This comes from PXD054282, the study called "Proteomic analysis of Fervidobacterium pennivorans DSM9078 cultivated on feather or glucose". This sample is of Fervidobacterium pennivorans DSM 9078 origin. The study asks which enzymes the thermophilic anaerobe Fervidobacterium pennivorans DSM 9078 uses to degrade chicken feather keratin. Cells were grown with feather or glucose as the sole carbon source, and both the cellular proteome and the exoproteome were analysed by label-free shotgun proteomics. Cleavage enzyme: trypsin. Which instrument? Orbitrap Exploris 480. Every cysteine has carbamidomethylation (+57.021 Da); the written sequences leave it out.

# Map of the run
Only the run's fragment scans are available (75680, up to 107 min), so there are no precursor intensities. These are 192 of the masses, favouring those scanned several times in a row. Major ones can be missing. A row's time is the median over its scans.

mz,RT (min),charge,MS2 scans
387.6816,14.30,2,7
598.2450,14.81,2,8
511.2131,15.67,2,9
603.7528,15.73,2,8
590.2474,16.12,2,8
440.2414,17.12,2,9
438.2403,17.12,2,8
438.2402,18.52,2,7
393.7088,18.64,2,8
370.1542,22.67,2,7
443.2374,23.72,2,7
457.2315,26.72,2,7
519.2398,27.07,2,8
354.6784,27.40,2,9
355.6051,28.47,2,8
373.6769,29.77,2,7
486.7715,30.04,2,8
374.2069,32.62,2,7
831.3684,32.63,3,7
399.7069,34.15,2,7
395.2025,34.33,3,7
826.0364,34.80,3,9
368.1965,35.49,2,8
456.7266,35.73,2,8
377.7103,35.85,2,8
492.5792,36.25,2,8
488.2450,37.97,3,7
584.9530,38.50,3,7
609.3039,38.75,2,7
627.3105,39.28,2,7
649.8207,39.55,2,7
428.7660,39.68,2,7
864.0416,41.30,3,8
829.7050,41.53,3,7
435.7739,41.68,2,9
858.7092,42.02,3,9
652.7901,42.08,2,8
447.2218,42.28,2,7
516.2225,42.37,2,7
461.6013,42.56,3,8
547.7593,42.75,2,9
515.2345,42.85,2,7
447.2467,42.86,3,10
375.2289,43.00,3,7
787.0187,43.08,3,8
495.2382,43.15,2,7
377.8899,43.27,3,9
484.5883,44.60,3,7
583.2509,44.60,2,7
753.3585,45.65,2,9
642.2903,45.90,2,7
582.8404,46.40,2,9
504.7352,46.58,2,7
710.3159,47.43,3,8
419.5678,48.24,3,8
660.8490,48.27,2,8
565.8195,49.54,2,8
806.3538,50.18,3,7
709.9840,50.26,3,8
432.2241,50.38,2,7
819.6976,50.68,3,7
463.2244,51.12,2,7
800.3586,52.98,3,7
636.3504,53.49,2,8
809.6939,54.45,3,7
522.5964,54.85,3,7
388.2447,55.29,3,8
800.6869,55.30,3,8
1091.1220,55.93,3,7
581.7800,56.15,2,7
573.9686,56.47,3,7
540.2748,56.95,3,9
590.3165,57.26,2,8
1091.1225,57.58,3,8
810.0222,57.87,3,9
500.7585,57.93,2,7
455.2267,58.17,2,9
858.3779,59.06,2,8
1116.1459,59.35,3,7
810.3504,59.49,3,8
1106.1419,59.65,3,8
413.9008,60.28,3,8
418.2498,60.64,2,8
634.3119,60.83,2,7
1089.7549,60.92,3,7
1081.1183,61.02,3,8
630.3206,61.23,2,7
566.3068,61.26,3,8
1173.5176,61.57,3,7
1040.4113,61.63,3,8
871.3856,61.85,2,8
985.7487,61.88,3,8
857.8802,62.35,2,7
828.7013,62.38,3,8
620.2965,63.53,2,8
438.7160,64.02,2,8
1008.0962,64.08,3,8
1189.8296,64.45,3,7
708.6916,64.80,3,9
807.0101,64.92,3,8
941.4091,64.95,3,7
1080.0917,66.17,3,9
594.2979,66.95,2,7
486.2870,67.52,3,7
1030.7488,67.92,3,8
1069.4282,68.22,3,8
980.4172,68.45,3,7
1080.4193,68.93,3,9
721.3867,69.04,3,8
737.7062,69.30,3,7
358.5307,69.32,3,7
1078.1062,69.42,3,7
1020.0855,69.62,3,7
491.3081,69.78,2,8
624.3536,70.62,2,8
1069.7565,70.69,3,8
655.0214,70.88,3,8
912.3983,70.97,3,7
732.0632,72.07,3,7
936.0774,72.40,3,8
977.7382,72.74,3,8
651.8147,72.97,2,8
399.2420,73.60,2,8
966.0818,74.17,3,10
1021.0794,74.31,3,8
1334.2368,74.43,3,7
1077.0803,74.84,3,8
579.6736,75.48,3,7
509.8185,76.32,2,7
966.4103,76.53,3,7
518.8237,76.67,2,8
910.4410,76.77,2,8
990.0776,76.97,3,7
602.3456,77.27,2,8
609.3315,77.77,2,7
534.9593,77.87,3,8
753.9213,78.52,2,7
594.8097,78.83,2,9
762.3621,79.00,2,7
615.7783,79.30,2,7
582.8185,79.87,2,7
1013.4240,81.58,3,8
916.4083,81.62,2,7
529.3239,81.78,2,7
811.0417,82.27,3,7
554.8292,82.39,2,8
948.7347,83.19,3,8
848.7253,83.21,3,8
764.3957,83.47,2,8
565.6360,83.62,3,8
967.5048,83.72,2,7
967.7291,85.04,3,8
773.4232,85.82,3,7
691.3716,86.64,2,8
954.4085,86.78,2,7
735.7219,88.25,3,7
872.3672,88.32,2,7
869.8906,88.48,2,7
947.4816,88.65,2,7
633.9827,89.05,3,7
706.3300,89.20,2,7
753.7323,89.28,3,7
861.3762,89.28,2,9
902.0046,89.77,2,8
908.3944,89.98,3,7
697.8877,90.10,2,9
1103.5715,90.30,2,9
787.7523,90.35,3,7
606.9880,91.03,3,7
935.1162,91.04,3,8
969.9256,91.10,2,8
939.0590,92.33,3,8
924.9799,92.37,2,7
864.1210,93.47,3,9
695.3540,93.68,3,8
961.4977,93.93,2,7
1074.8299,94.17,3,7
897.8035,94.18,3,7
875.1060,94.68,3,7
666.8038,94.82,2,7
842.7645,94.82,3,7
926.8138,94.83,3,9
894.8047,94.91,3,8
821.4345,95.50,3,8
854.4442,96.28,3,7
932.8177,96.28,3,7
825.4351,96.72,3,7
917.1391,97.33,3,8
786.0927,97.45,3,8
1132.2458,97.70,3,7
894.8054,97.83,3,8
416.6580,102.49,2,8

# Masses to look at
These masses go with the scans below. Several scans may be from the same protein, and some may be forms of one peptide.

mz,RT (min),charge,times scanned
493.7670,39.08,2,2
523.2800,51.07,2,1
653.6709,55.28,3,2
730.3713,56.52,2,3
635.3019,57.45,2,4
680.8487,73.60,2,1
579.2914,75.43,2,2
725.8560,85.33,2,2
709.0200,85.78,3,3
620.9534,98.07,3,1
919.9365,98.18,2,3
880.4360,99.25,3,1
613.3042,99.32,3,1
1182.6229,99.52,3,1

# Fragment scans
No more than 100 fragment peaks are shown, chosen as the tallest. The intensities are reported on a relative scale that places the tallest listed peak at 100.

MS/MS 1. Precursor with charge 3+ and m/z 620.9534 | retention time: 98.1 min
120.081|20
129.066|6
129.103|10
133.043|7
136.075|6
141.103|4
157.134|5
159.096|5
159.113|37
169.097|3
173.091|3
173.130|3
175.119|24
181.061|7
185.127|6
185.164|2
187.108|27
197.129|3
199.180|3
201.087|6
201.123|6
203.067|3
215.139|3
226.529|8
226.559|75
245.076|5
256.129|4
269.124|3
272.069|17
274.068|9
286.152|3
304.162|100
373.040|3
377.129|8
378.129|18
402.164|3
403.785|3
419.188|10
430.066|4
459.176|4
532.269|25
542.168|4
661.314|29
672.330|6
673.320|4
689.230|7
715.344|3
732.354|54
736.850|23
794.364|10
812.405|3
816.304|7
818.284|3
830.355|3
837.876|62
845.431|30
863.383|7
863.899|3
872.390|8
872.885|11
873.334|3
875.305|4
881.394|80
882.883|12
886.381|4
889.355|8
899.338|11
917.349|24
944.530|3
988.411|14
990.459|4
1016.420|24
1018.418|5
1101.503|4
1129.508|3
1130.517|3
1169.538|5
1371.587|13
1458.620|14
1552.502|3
Candidate: VSSDEFETVLAELDER with a sodium ion in place of a proton (+21.982 Da); the site is not settled (prob. 90%)
Protein: Uncharacterized protein (Ferpe_1916, H9UEM2)
Interpreted peaks: y2 at 304.162 | y15^2 at 881.394 | y14^2 at 837.876 | y6 at 732.354 | a2 at 159.113 | y7 at 845.431 | y5 at 661.314 | b2 at 187.108 | y4 at 532.269 | b9 at 1016.420 | y1 at 175.119 | b8 at 917.349 | y12^2 at 736.850 | immonium F at 120.081 | b8-H2O at 899.338 | y15-NH3^2 at 872.885 | y13^2 at 794.364 | y3 at 419.188 | a8 at 889.355 | y15-H2O^2 at 872.390 | b7 at 816.304 | y11^2 at 672.330 | internal TV at 201.123 | internal AE at 201.087 | internal LA at 185.127 | internal LA-CO at 157.134 | internal DE at 245.076 | a10 at 1101.503 | b3-H2O at 256.129 | internal TV-CO at 173.130 | b10 13C at 1130.517 | y2-H2O at 286.152 | b10 at 1129.508 | y3-NH3 at 402.164 | internal AE-CO at 173.091 | b2-H2O at 169.097 | internal SD at 203.067

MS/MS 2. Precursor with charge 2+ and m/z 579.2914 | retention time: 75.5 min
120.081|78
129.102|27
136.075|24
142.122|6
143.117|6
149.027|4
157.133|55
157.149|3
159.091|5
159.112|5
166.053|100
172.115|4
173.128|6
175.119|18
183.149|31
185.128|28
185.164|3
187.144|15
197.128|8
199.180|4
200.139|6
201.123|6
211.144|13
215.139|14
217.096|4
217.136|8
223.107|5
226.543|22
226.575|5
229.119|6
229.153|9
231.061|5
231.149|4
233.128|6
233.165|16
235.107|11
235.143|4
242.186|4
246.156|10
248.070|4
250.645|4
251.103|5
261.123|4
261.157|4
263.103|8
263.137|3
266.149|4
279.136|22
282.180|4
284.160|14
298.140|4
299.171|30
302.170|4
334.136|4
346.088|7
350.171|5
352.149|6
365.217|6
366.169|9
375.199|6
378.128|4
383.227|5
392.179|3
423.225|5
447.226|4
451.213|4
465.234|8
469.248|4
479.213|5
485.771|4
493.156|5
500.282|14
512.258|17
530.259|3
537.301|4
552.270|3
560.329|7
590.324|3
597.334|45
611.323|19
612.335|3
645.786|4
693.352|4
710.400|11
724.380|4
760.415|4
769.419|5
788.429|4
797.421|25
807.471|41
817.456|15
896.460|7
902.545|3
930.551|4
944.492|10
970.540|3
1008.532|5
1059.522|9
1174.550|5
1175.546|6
Candidate: ITSYVEVSLM(+15.99) (prob. 99%)
Protein: Uncharacterized protein (Ferpe_1916, H9UEM2)
Interpreted peaks: y1 at 166.053 | immonium Y at 136.075 | y2 at 279.136 | a2 at 187.144 | b2 at 215.139 | b3-H2O at 284.160 | y3 at 366.169 | b2-H2O at 197.128 | b4 at 465.234 | internal TSY at 352.149 | internal SYV at 350.171 | internal SYVE at 479.213 | b4-H2O at 447.226 | b3 at 302.170 | internal TSY-H2O at 334.136 | internal YVE at 392.179

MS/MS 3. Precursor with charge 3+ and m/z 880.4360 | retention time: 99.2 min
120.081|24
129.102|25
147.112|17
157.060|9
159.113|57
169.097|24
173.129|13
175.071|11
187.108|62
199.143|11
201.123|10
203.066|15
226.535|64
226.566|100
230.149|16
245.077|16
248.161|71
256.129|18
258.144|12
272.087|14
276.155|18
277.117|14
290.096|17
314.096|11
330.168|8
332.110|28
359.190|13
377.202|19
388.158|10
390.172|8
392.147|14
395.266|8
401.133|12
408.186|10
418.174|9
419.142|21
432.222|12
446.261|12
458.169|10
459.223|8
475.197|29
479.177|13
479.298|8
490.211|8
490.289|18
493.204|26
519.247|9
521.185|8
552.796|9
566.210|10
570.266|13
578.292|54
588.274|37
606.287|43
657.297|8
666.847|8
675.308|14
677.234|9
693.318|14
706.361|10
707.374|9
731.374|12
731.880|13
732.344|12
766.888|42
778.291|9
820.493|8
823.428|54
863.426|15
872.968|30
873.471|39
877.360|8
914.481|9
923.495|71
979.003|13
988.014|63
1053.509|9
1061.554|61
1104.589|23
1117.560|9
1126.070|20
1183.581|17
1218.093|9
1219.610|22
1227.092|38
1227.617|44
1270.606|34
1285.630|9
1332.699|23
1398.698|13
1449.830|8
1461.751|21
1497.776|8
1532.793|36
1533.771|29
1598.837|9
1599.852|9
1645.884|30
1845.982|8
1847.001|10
Relative to scan 1, this peptide measures about 778.45 Da heavier. Shared peaks include that scan's b2. Moved by the same mass, divided by the ion's charge: that scan's y11^2 to 1061.554 (y18^2 here), y12^2 to 1126.070 (y19^2 here), y13^2 to 1183.581 (y20^2 here), y14^2 to 1227.092 (y21^2 here), y15^2 to 1270.606 (y22^2 here).
Candidate: VSSDEFETVLAELDERISELETK (prob. 99%)
Protein: Uncharacterized protein (Ferpe_1916, H9UEM2)
Interpreted peaks: y16^2 at 923.495 | y2 at 248.161 | y17^2 at 988.014 | b2 at 187.108 | y18^2 at 1061.554 | a2 at 159.113 | y14^2 at 823.428 | y13^2 at 766.888 | y15^2 13C at 873.471 | y21^2 at 1227.092 | y13 at 1532.793 | y22^2 at 1270.606 | y14 at 1645.884 | y15^2 at 872.968 | internal SDE at 332.110 | y1-H2O at 129.102 | b2-H2O at 169.097 | immonium F at 120.081 | y11 at 1332.699 | y9 at 1104.589 | y10 at 1219.610 | y12 at 1461.751 | internal SSDE at 419.142 | y19^2 at 1126.070 | y3 at 377.202 | b3-H2O at 256.129 | y4 at 490.289 | internal SSD at 290.096 | y1 at 147.112 | y20^2 at 1183.581 | internal DE at 245.077 | y2-H2O at 230.149 | internal SD at 203.066 | internal SSD-H2O at 272.087 | internal EF at 277.117 | internal DEF at 392.147 | y17-H2O^2 at 979.003 | y12^2 13C at 731.880 | internal SDEF at 479.177 | y3-H2O at 359.190 | internal TV-CO at 173.129 | y12^2 at 731.374 | internal SDE-H2O at 314.096 | internal SS at 175.071 | internal TV at 201.123 | y16 13C at 1847.001 | y6 at 706.361 | internal SS-H2O at 157.060 | y9^2 at 552.796 | y19-NH3^2 at 1117.560 | y21-H2O^2 at 1218.093 | y16-H2O^2 at 914.481 | y16 at 1845.982 | internal DEFE at 521.185 | internal ETV at 330.168 | b8-H2O at 877.360 | y11^2 at 666.847

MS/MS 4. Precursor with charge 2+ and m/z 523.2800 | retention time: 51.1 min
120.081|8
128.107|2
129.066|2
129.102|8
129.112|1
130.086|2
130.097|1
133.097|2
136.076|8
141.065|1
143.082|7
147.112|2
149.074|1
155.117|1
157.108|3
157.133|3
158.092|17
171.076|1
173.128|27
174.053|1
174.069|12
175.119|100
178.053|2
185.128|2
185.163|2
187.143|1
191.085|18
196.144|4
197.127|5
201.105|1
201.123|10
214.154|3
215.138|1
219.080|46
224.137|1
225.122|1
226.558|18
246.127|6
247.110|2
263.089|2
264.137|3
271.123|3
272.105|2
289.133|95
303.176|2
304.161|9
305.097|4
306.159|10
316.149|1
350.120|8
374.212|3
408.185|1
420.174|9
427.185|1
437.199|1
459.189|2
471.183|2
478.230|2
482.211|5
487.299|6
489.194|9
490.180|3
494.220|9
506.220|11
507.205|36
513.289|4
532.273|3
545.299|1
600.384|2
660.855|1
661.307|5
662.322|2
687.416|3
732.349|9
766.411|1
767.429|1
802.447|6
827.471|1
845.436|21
Relative to scan 1, the neutral mass is about 815.29 Da lighter. Recurring here: that scan's y1, y2, y4, y5, y6 and y7. Moved by the same mass: that scan's b9 to 201.123 (b2 here).
Candidate: TVLAELDER (prob. 99%)
Protein: Uncharacterized protein (Ferpe_1916, H9UEM2)
Interpreted peaks: y1 at 175.119 | a2 at 173.128 | y7 at 845.436 | y1-NH3 at 158.092 | b2 at 201.123 | y2 at 304.161 | y6 at 732.349 | y5 at 661.307 | y4 at 532.273 | y1-H2O at 157.108 | immonium R at 129.112

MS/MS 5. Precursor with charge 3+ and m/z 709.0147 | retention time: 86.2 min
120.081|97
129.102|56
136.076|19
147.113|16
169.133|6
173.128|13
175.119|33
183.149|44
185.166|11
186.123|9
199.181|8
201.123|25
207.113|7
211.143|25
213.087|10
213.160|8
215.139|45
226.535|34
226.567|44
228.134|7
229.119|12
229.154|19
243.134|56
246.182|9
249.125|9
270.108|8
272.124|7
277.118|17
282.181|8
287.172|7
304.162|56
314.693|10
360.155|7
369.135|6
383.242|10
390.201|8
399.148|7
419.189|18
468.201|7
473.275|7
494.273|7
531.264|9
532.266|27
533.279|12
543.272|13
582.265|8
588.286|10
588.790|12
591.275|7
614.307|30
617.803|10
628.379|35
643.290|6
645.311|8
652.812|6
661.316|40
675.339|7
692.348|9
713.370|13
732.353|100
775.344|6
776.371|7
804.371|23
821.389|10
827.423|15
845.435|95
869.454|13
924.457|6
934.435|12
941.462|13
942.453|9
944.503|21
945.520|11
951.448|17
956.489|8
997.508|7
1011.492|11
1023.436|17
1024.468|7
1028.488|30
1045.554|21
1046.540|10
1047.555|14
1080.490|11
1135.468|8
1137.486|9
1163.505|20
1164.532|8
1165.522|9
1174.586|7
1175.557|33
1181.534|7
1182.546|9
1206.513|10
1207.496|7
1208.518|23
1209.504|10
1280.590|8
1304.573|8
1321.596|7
Against scan 4, the neutral mass is about 1079.48 Da heavier. Shared peaks include that scan's y1, y2, y4, y5, y6 and y7. Shifted by that mass: that scan's b2 to 1280.590 (b12 here).
Candidate: GTKVSSDEFETVLAELDER (prob. 99%)
Protein: Uncharacterized protein (Ferpe_1916, H9UEM2)
Interpreted peaks: y6 at 732.353 | immonium F at 120.081 | y7 at 845.435 | y2 at 304.162 | y5 at 661.316 | y1 at 175.119 | y4 at 532.266 | b8 at 804.371 | y8 at 944.503 | y9 at 1045.554 | b11-H2O at 1163.505 | y3 at 419.189 | b9 at 951.448 | y7-H2O at 827.423 | b6-NH3 at 543.272 | b10 at 1080.490 | b11 13C at 1182.546 | b11-H2O^2 at 582.265 | b12 at 1280.590 | b5 at 473.275 | b7 at 675.339 | b11 at 1181.534 | y10 at 1174.586 | b3 at 287.172 | b11^2 at 591.275 | b5-H2O^2 at 228.134 | y11-NH3^2 at 652.812

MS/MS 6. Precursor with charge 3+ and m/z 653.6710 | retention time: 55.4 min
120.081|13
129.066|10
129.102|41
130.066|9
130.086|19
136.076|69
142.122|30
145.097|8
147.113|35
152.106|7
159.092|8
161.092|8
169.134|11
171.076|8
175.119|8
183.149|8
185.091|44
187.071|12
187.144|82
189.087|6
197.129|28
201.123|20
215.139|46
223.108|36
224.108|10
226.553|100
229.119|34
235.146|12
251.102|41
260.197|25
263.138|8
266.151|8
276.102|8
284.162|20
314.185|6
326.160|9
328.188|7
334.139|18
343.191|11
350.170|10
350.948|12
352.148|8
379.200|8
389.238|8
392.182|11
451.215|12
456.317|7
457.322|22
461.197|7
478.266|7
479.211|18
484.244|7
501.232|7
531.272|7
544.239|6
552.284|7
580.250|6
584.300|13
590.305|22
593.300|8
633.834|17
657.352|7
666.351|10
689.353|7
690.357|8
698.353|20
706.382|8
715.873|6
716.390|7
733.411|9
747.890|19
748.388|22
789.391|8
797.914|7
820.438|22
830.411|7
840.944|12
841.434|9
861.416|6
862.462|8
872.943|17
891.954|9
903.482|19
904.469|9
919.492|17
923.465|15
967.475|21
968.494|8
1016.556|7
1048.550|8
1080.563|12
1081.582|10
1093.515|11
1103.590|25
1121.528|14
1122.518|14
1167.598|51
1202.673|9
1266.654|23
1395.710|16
Relative to scan 2, this peptide measures about 801.42 Da heavier. The peaks in common include that scan's b2. Shifted by that mass: scan 2's y1 to 967.475 (y8 here), y2 to 1080.563 (y9 here), y3 to 1167.598 (y10 here).
Candidate: ITSYVEVSLM(+15.99)SSKEEIK (prob. 99%)
Protein: Uncharacterized protein (Ferpe_1916, H9UEM2)
Interpreted peaks: a2 at 187.144 | immonium Y at 136.076 | y10 at 1167.598 | b2 at 215.139 | y1-H2O at 129.102 | y1 at 147.113 | b2-H2O at 197.129 | y2 at 260.197 | y10-CH4SO at 1103.590 | y11 at 1266.654 | y13^2 13C at 748.388 | y7 at 820.438 | y8 at 967.475 | y12^2 at 698.353 | b3-H2O at 284.162 | y1-NH3 at 130.086 | y8-CH4SO at 903.482 | y13^2 at 747.890 | internal SYVE at 479.211 | internal TSY-H2O at 334.139 | y11^2 at 633.834 | y15^2 at 872.943 | y12 at 1395.710 | y16^2 at 923.465 | y10^2 at 584.300 | y9 at 1080.563 | y15-CH4SO^2 at 840.944 | internal YVE at 392.182 | internal SYV at 350.170 | y6 at 733.411 | internal TSY at 352.148 | y3 at 389.238 | y12-H2O^2 at 689.353 | internal VEV at 328.188 | y6-NH3 at 716.390 | y8^2 at 484.244
Looks chimeric with: AGEEGGVLDVTMK/2 at m/z 653.32, with b2 at 129.066 | y3 at 379.200 | y4 at 478.266 | y5 at 593.300 | y6 at 706.382 | y9 at 919.492

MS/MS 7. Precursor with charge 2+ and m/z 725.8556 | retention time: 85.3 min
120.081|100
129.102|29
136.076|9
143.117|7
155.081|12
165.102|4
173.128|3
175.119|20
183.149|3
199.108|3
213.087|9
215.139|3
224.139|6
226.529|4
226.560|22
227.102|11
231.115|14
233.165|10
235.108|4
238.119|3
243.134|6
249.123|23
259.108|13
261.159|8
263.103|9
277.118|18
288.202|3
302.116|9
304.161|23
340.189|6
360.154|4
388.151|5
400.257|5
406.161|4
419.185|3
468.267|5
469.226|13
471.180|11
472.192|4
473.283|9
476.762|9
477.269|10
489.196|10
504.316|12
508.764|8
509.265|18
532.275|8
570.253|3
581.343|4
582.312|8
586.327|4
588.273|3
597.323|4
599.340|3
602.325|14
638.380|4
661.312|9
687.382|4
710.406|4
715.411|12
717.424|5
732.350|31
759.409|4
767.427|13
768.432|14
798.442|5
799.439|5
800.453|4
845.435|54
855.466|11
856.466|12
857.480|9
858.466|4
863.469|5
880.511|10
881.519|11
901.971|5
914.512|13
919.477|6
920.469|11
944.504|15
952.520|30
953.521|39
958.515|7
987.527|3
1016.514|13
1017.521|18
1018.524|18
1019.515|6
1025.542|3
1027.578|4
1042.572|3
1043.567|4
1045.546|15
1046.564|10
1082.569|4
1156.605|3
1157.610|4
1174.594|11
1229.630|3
Relative to scan 4, this peptide measures about 405.15 Da heavier. Recurring here: that scan's y1, y2, y4, y5, y6 and y7.
Candidate: EFETVLAELDER (prob. 99%)
Protein: Uncharacterized protein (Ferpe_1916, H9UEM2)
Interpreted peaks: immonium F at 120.081 | y7 at 845.435 | y6 at 732.350 | y2 at 304.161 | a2 at 249.123 | y1 at 175.119 | b2 at 277.118 | y9 at 1045.546 | y8 at 944.504 | b2-H2O at 259.108 | y10 at 1174.594 | b4-H2O at 489.196 | y5 at 661.312 | y4 at 532.275 | b3-H2O at 388.151 | b3 at 406.161 | y3 at 419.185

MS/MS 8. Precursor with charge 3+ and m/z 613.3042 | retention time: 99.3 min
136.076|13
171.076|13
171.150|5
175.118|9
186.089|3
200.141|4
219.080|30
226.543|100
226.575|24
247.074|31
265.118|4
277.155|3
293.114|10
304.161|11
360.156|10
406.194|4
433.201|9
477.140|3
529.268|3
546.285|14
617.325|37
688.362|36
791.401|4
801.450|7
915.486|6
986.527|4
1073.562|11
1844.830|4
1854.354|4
Candidate: DMLYELSANLAALEER (prob. 99%)
Protein: Uncharacterized protein (Ferpe_1916, H9UEM2)
Interpreted peaks: y5 at 617.325 | y6 at 688.362 | b2 at 247.074 | a2 at 219.080 | y4 at 546.285 | immonium Y at 136.076 | y2 at 304.161 | y10 at 1073.562 | internal YE at 293.114 | b3 at 360.156 | y1 at 175.118 | y3 at 433.201 | y7 at 801.450 | y8 at 915.486 | internal LYE at 406.194 | y9 at 986.527 | internal YE-CO at 265.118 | internal LY at 277.155 | y4-NH3 at 529.268 | internal AN at 186.089

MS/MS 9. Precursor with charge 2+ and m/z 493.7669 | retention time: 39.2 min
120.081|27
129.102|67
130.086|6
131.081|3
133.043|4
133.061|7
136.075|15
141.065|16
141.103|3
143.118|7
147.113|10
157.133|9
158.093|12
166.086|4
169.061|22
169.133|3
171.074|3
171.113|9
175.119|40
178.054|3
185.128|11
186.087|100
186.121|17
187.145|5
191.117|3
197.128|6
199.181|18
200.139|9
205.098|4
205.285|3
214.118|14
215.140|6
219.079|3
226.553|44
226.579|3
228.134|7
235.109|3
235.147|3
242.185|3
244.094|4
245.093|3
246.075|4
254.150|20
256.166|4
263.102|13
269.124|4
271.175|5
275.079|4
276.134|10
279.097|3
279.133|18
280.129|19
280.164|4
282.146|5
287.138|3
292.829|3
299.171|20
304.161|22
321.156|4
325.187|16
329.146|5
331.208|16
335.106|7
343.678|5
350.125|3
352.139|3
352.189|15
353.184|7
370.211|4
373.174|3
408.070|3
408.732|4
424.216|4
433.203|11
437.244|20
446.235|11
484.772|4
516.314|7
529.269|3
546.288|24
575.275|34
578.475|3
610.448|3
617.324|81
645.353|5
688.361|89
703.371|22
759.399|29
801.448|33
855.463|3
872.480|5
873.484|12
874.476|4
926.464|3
Against scan 8, this peptide measures about 851.37 Da lighter. Recurring here: that scan's y1, y2, y3, y4, y5, y6 and y7.
Candidate: ANLAALEER (prob. 98%)
Protein: Uncharacterized protein (Ferpe_1916, H9UEM2)
Interpreted peaks: b2 at 186.087 | y6 at 688.361 | y5 at 617.324 | y1 at 175.119 | y7 at 801.448 | y4 at 546.288 | y2 at 304.161 | b2-NH3 at 169.061 | b3 at 299.171 | a2 at 158.093 | y3 at 433.203 | internal LA at 185.128 | internal NL-CO at 200.139 | internal LA-CO at 157.133 | b4-NH3 at 353.184 | internal NL at 228.134 | b3-NH3 at 282.146 | a3 at 271.175 | internal LAA at 256.166 | b5-NH3 at 424.216 | b4 at 370.211 | y2-NH3 at 287.138

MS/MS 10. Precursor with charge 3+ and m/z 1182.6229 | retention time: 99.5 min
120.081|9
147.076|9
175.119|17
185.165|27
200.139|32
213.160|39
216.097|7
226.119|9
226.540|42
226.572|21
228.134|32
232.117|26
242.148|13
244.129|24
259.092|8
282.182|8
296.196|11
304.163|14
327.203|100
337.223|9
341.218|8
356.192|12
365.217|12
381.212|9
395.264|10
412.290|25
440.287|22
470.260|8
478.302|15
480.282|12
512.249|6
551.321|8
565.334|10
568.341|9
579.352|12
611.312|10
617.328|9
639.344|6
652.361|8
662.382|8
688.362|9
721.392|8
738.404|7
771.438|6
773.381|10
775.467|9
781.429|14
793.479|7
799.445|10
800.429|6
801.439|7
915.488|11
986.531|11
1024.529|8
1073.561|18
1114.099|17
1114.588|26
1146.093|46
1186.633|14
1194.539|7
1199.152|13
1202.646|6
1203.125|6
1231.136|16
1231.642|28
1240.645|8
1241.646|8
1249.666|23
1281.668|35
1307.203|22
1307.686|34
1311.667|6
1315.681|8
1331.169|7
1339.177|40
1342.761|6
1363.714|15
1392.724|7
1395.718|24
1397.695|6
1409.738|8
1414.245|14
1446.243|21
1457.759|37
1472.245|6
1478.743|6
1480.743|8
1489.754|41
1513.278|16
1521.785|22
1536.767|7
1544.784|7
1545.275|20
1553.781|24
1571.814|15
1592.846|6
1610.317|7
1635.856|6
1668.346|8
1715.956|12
Against scan 8, the neutral mass is about 1707.96 Da heavier. The peaks in common include scan 8's y1, y2, y5, y6, y7, y8, y9 and y10.
Candidate: VLNIQSTIDTGLPALRDM(+15.99)LYELSANLAALEER (prob. 99%)
Protein: Uncharacterized protein (Ferpe_1916, H9UEM2)
Interpreted peaks: b3 at 327.203 | y20^2 at 1146.093 | y27^2 at 1489.754 | y24^2 at 1339.177 | b2 at 213.160 | y27-CH4SO^2 at 1457.759 | y23^2 at 1281.668 | b24-NH3^2 at 1307.686 | internal LN at 228.134 | internal LN-CO at 200.139 | y22^2 13C at 1231.642 | a2 at 185.165 | a4 at 412.290 | y28^2 at 1553.781 | y25^2 at 1395.718 | y23-CH4SO^2 at 1249.666 | b24-H2O^2 at 1307.203 | y28-CH4SO^2 at 1521.785 | b4 at 440.287 | y26^2 at 1446.243 | y28-NH3^2 at 1545.275 | y10 at 1073.561 | y1 at 175.119 | y22^2 at 1231.136 | y25-CH4SO^2 at 1363.714 | y26-CH4SO^2 at 1414.245 | y11 at 1186.633 | y2 at 304.163 | internal IQ at 242.148 | internal NIQ at 356.192 | y8 at 915.488 | y9 at 986.531 | internal LPAL at 395.264 | b5 at 568.341 | y5 at 617.328 | y6 at 688.362 | internal LPA at 282.182 | internal LNI at 341.218 | y12 at 1315.681 | b5-NH3 at 551.321 | internal EE at 259.092 | y27-H2O^2 at 1480.743 | y28-H2O^2 at 1544.784 | y7 at 801.439 | b7-H2O at 738.404 | y29^2 at 1610.317 | internal QS at 216.097 | y13 at 1478.743 | y21^2 at 1202.646

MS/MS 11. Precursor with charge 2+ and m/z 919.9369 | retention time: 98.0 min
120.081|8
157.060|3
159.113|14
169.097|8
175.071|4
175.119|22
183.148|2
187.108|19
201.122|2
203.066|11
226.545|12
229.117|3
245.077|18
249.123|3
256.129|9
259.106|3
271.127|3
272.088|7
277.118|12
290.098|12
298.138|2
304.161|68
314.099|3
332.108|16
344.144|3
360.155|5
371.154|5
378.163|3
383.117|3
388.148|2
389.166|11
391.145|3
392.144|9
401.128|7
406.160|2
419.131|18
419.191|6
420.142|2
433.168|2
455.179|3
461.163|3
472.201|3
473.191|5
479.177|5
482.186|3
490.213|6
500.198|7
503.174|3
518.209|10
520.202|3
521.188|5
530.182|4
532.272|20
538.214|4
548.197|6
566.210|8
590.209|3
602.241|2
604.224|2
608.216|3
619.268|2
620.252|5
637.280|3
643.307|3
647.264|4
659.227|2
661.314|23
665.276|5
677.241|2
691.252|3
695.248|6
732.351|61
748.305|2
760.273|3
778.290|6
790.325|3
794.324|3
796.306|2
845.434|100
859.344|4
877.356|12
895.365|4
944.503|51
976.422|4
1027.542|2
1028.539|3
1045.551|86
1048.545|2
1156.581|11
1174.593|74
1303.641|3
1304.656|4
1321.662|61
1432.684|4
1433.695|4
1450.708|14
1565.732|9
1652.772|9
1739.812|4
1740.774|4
Relative to scan 1, the neutral mass is about 21.98 Da lighter. The peaks in common include that scan's b2, y1, y2, y3, y4, y5, y6 and y7. Shifted by that mass: that scan's b7 to 794.324, b8 to 895.365.
Candidate: VSSDEFETVLAELDER (prob. 99%)
Protein: Uncharacterized protein (Ferpe_1916, H9UEM2)
Interpreted peaks: y7 at 845.434 | y9 at 1045.551 | y10 at 1174.593 | y2 at 304.161 | y6 at 732.351 | y11 at 1321.662 | y8 at 944.503 | y5 at 661.314 | y1 at 175.119 | y4 at 532.272 | b2 at 187.108 | internal DE at 245.077 | internal SDE at 332.108 | y12 at 1450.708 | a2 at 159.113 | internal EF at 277.118 | internal SSD at 290.098 | b8-H2O at 877.356 | y10-H2O at 1156.581 | b4 at 389.166 | internal SD at 203.066 | b5 at 518.209 | b3-H2O at 256.129 | internal DEF at 392.144 | y14 at 1652.772 | y13 at 1565.732 | immonium F at 120.081 | b2-H2O at 169.097 | b5-H2O at 500.198 | internal SSD-H2O at 272.088 | a5 at 490.213 | y3 at 419.191 | b6 at 665.276 | internal DEFE at 521.188 | internal SDEF at 479.177 | b4-H2O at 371.154 | internal FET-H2O at 360.155 | b9-H2O at 976.422 | internal SS at 175.071 | b8 at 895.365 | b6-H2O at 647.264 | y12-H2O 13C at 1433.695 | y12-H2O at 1432.684 | y11-H2O 13C at 1304.656 | internal SDE-H2O at 314.099 | internal FET at 378.163 | internal EF-CO at 249.123 | y11-H2O at 1303.641 | internal LD at 229.117 | a6 at 637.280 | y5-H2O at 643.307 | b7 at 794.324 | internal SS-H2O at 157.060 | internal EF-H2O at 259.106 | y9-H2O 13C at 1028.539 | internal TV at 201.122 | internal EFE at 406.160 | y9-H2O at 1027.542 | internal EFE-H2O at 388.148

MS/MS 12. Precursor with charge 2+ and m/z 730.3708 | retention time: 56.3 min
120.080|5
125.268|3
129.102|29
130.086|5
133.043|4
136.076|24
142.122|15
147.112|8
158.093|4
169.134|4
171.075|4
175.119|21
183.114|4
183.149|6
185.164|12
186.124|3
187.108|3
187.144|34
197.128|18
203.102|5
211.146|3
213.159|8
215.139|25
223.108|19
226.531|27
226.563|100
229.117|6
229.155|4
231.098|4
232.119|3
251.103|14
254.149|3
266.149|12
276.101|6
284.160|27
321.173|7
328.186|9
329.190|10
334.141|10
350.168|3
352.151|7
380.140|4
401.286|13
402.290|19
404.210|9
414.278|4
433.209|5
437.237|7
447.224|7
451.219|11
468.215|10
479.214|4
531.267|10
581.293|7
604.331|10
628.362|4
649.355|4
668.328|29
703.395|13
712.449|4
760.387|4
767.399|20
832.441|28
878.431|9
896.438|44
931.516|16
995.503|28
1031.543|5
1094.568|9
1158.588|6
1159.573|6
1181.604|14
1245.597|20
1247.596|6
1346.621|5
Compared with scan 2, this peptide measures about 302.16 Da heavier. The peaks in common include scan 2's b2. Shifted by that mass: scan 2's y1 to 468.215 (y4 here), y2 to 581.293 (y5 here), y3 to 668.328 (y6 here).
Candidate: ITSYVEVSLM(+15.99)SSK (prob. 99%)
Protein: Uncharacterized protein (Ferpe_1916, H9UEM2)
Interpreted peaks: y8 at 896.438 | a2 at 187.144 | y6 at 668.328 | y1-H2O at 129.102 | y9 at 995.503 | y8-CH4SO at 832.441 | b3-H2O at 284.160 | b2 at 215.139 | immonium Y at 136.076 | y11 at 1245.597 | y7 at 767.399 | b2-H2O at 197.128 | y11-CH4SO at 1181.604 | y7-CH4SO at 703.395 | internal TSYV at 451.219 | y4 at 468.215 | y6-CH4SO at 604.331 | internal TSY-H2O at 334.141 | y4-CH4SO at 404.210 | internal VEV at 328.186 | y8-H2O at 878.431 | y10-CH4SO at 1094.568 | y1 at 147.112 | internal TSY at 352.151 | y3 at 321.173 | y5 at 581.293 | b4-H2O at 447.224 | y10 at 1158.588 | y1-NH3 at 130.086 | internal SYVE at 479.214 | internal SYV at 350.168

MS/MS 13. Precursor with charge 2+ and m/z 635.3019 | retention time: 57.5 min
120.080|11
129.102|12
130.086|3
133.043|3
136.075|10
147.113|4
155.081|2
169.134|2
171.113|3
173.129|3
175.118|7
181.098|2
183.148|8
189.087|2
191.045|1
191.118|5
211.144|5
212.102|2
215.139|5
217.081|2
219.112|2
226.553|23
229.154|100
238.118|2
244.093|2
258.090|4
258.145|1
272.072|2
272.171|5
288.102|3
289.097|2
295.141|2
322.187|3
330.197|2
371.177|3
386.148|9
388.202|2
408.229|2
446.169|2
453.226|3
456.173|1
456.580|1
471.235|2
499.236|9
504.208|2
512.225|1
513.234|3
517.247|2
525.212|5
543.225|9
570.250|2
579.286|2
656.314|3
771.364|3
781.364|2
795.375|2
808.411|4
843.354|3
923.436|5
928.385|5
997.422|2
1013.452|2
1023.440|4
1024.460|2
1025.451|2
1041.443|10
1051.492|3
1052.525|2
Candidate: unassigned

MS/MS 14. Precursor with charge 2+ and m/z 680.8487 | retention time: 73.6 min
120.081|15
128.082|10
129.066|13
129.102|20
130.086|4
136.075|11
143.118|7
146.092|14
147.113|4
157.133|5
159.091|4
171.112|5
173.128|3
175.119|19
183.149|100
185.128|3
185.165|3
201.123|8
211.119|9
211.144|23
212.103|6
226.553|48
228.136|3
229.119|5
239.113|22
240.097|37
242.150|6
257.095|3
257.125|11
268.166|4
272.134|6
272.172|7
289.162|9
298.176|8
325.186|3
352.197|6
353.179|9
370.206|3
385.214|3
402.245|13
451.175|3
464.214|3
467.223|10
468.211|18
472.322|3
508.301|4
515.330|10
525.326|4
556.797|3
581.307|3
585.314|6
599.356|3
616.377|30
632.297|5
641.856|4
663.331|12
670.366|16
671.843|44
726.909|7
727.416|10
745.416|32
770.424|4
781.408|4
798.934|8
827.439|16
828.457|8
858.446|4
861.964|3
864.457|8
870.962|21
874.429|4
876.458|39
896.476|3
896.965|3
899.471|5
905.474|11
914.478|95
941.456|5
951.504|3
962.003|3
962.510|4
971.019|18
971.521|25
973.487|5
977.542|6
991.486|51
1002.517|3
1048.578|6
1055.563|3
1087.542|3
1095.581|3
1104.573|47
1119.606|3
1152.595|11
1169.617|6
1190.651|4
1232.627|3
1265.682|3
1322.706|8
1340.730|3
Candidate: QQLDMETLLNR (prob. 99%)
Protein: Uncharacterized protein (Ferpe_1916, H9UEM2)
Interpreted peaks: y8 at 991.486 | y9 at 1104.573 | parent-H2O^2 at 671.843 | y7 at 876.458 | b2-NH3 at 240.097 | y6 at 745.416 | y5 at 616.377 | b2-H2O at 239.113 | y1 at 175.119 | b4-NH3 at 468.211 | y3 at 402.245 | b2 at 257.125 | y6-H2O at 727.416 | b4-H2O at 467.223 | y4 at 515.330 | y2 at 289.162 | b3-NH3 at 353.179 | b3-H2O at 352.197 | y2-NH3 at 272.134 | y7-H2O at 858.446 | y3-NH3 at 385.214 | b3 at 370.206 | y10 at 1232.627 | y5-NH3 at 599.356 | y9-NH3 at 1087.542

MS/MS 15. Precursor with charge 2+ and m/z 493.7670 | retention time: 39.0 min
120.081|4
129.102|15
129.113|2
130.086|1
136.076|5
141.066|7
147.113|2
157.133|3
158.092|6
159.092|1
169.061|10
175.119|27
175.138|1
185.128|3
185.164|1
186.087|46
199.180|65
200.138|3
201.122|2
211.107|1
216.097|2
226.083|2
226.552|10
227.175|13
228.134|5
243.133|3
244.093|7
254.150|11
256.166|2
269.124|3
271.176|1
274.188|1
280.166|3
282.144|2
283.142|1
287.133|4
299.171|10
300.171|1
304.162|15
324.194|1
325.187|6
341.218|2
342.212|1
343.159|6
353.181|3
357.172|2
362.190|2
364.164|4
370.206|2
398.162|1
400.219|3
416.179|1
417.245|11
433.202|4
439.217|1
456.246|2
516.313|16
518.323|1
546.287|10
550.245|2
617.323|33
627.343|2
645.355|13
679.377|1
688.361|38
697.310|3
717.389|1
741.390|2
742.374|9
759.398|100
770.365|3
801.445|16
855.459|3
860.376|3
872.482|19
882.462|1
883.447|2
Same precursor as scan 9 and at about the same time. The peaks in common include scan 9's b4, y1, y2, y3, y4, y5, y6 and y7.
Candidate: ANLAALEER (prob. 98%)
Protein: Uncharacterized protein (Ferpe_1916, H9UEM2)
Interpreted peaks: b2 at 186.087 | y6 at 688.361 | y5 at 617.323 | y1 at 175.119 | y7 at 801.445 | y2 at 304.162 | b3 at 299.171 | y4 at 546.287 | b2-NH3 at 169.061 | a2 at 158.092 | y2-NH3 at 287.133 | y3 at 433.202 | b4-NH3 at 353.181 | b3-NH3 at 282.144 | b4 at 370.206 | internal LAA at 256.166 | immonium R at 129.113 | y3-NH3 at 416.179 | a3 at 271.176 | a4 at 342.212

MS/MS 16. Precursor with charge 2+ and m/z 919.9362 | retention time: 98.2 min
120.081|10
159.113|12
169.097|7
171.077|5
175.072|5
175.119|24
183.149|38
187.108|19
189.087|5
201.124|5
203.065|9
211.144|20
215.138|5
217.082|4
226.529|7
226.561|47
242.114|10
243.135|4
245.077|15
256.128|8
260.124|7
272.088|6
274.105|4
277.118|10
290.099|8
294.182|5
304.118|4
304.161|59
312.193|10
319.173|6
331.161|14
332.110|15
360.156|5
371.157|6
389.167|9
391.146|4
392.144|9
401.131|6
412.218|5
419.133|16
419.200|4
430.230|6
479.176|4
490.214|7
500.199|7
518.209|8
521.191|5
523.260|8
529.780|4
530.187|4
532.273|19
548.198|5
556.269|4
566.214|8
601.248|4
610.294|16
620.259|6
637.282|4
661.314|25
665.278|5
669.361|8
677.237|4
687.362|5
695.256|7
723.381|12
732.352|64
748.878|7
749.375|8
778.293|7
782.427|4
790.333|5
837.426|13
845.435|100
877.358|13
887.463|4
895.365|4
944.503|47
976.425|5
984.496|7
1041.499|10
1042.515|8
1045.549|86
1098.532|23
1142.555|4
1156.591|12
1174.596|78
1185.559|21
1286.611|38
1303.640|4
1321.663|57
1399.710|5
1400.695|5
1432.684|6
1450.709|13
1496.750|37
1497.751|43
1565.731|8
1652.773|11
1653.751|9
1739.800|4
The same precursor as scan 11 and at about the same time. Recurring here: scan 11's y7, y8, y9, y10, y11, y12, y13 and y14.
Candidate: VSSDEFETVLAELDER (prob. 99%)
Protein: Uncharacterized protein (Ferpe_1916, H9UEM2)
Interpreted peaks: y7 at 845.435 | y9 at 1045.549 | y10 at 1174.596 | y6 at 732.352 | y2 at 304.161 | y11 at 1321.663 | y8 at 944.503 | y5 at 661.314 | y1 at 175.119 | b2 at 187.108 | y4 at 532.273 | internal DE at 245.077 | internal SDE at 332.110 | b8-H2O at 877.358 | y12 at 1450.709 | y10-H2O at 1156.591 | a2 at 159.113 | y14 at 1652.773 | immonium F at 120.081 | internal EF at 277.118 | internal SD at 203.065 | b4 at 389.167 | internal DEF at 392.144 | b3-H2O at 256.128 | internal SSD at 290.099 | y13 at 1565.731 | b5 at 518.209 | b2-H2O at 169.097 | b5-H2O at 500.199 | a5 at 490.214 | b4-H2O at 371.157 | internal SSD-H2O at 272.088 | y12-H2O at 1432.684 | internal TV at 201.124 | b6 at 665.278 | internal SS at 175.072 | internal DEFE at 521.191 | internal EL-CO at 215.138 | b9-H2O at 976.425 | b8 at 895.365 | internal DE-CO at 217.082 | y15 at 1739.800 | internal EL at 243.135 | a6 at 637.282 | internal SDEF at 479.176

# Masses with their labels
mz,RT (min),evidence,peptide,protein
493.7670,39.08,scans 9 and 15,ANLAALEER,Uncharacterized protein (H9UEM2)
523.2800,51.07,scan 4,TVLAELDER,Uncharacterized protein (H9UEM2)
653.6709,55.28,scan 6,ITSYVEVSLM(+15.99)SSKEEIK,Uncharacterized protein (H9UEM2)
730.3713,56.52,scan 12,ITSYVEVSLM(+15.99)SSK,Uncharacterized protein (H9UEM2)
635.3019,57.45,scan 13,not assigned,-
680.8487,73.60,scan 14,QQLDMETLLNR,Uncharacterized protein (H9UEM2)
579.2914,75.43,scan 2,ITSYVEVSLM(+15.99),Uncharacterized protein (H9UEM2)
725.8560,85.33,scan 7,EFETVLAELDER,Uncharacterized protein (H9UEM2)
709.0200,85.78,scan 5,GTKVSSDEFETVLAELDER,Uncharacterized protein (H9UEM2)
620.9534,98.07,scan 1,"VSSDEFETVLAELDER, carrying a sodium ion in place of a proton (+21.982 Da) at an undetermined site",Uncharacterized protein (H9UEM2)
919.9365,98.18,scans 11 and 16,VSSDEFETVLAELDER,Uncharacterized protein (H9UEM2)
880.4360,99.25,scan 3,VSSDEFETVLAELDERISELETK,Uncharacterized protein (H9UEM2)
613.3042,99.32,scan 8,DMLYELSANLAALEER,Uncharacterized protein (H9UEM2)
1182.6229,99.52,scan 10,VLNIQSTIDTGLPALRDM(+15.99)LYELSANLAALEER,Uncharacterized protein (H9UEM2)

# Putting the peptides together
- Scans 1, 2, 3, 4, 5, 6, 7, 8, 9, 10, 11, 12, 14, 15 and 16: 12 peptides of Uncharacterized protein (Ferpe_1916, H9UEM2). These scans cover residues 20-30 and 46-120 of its 302 residues.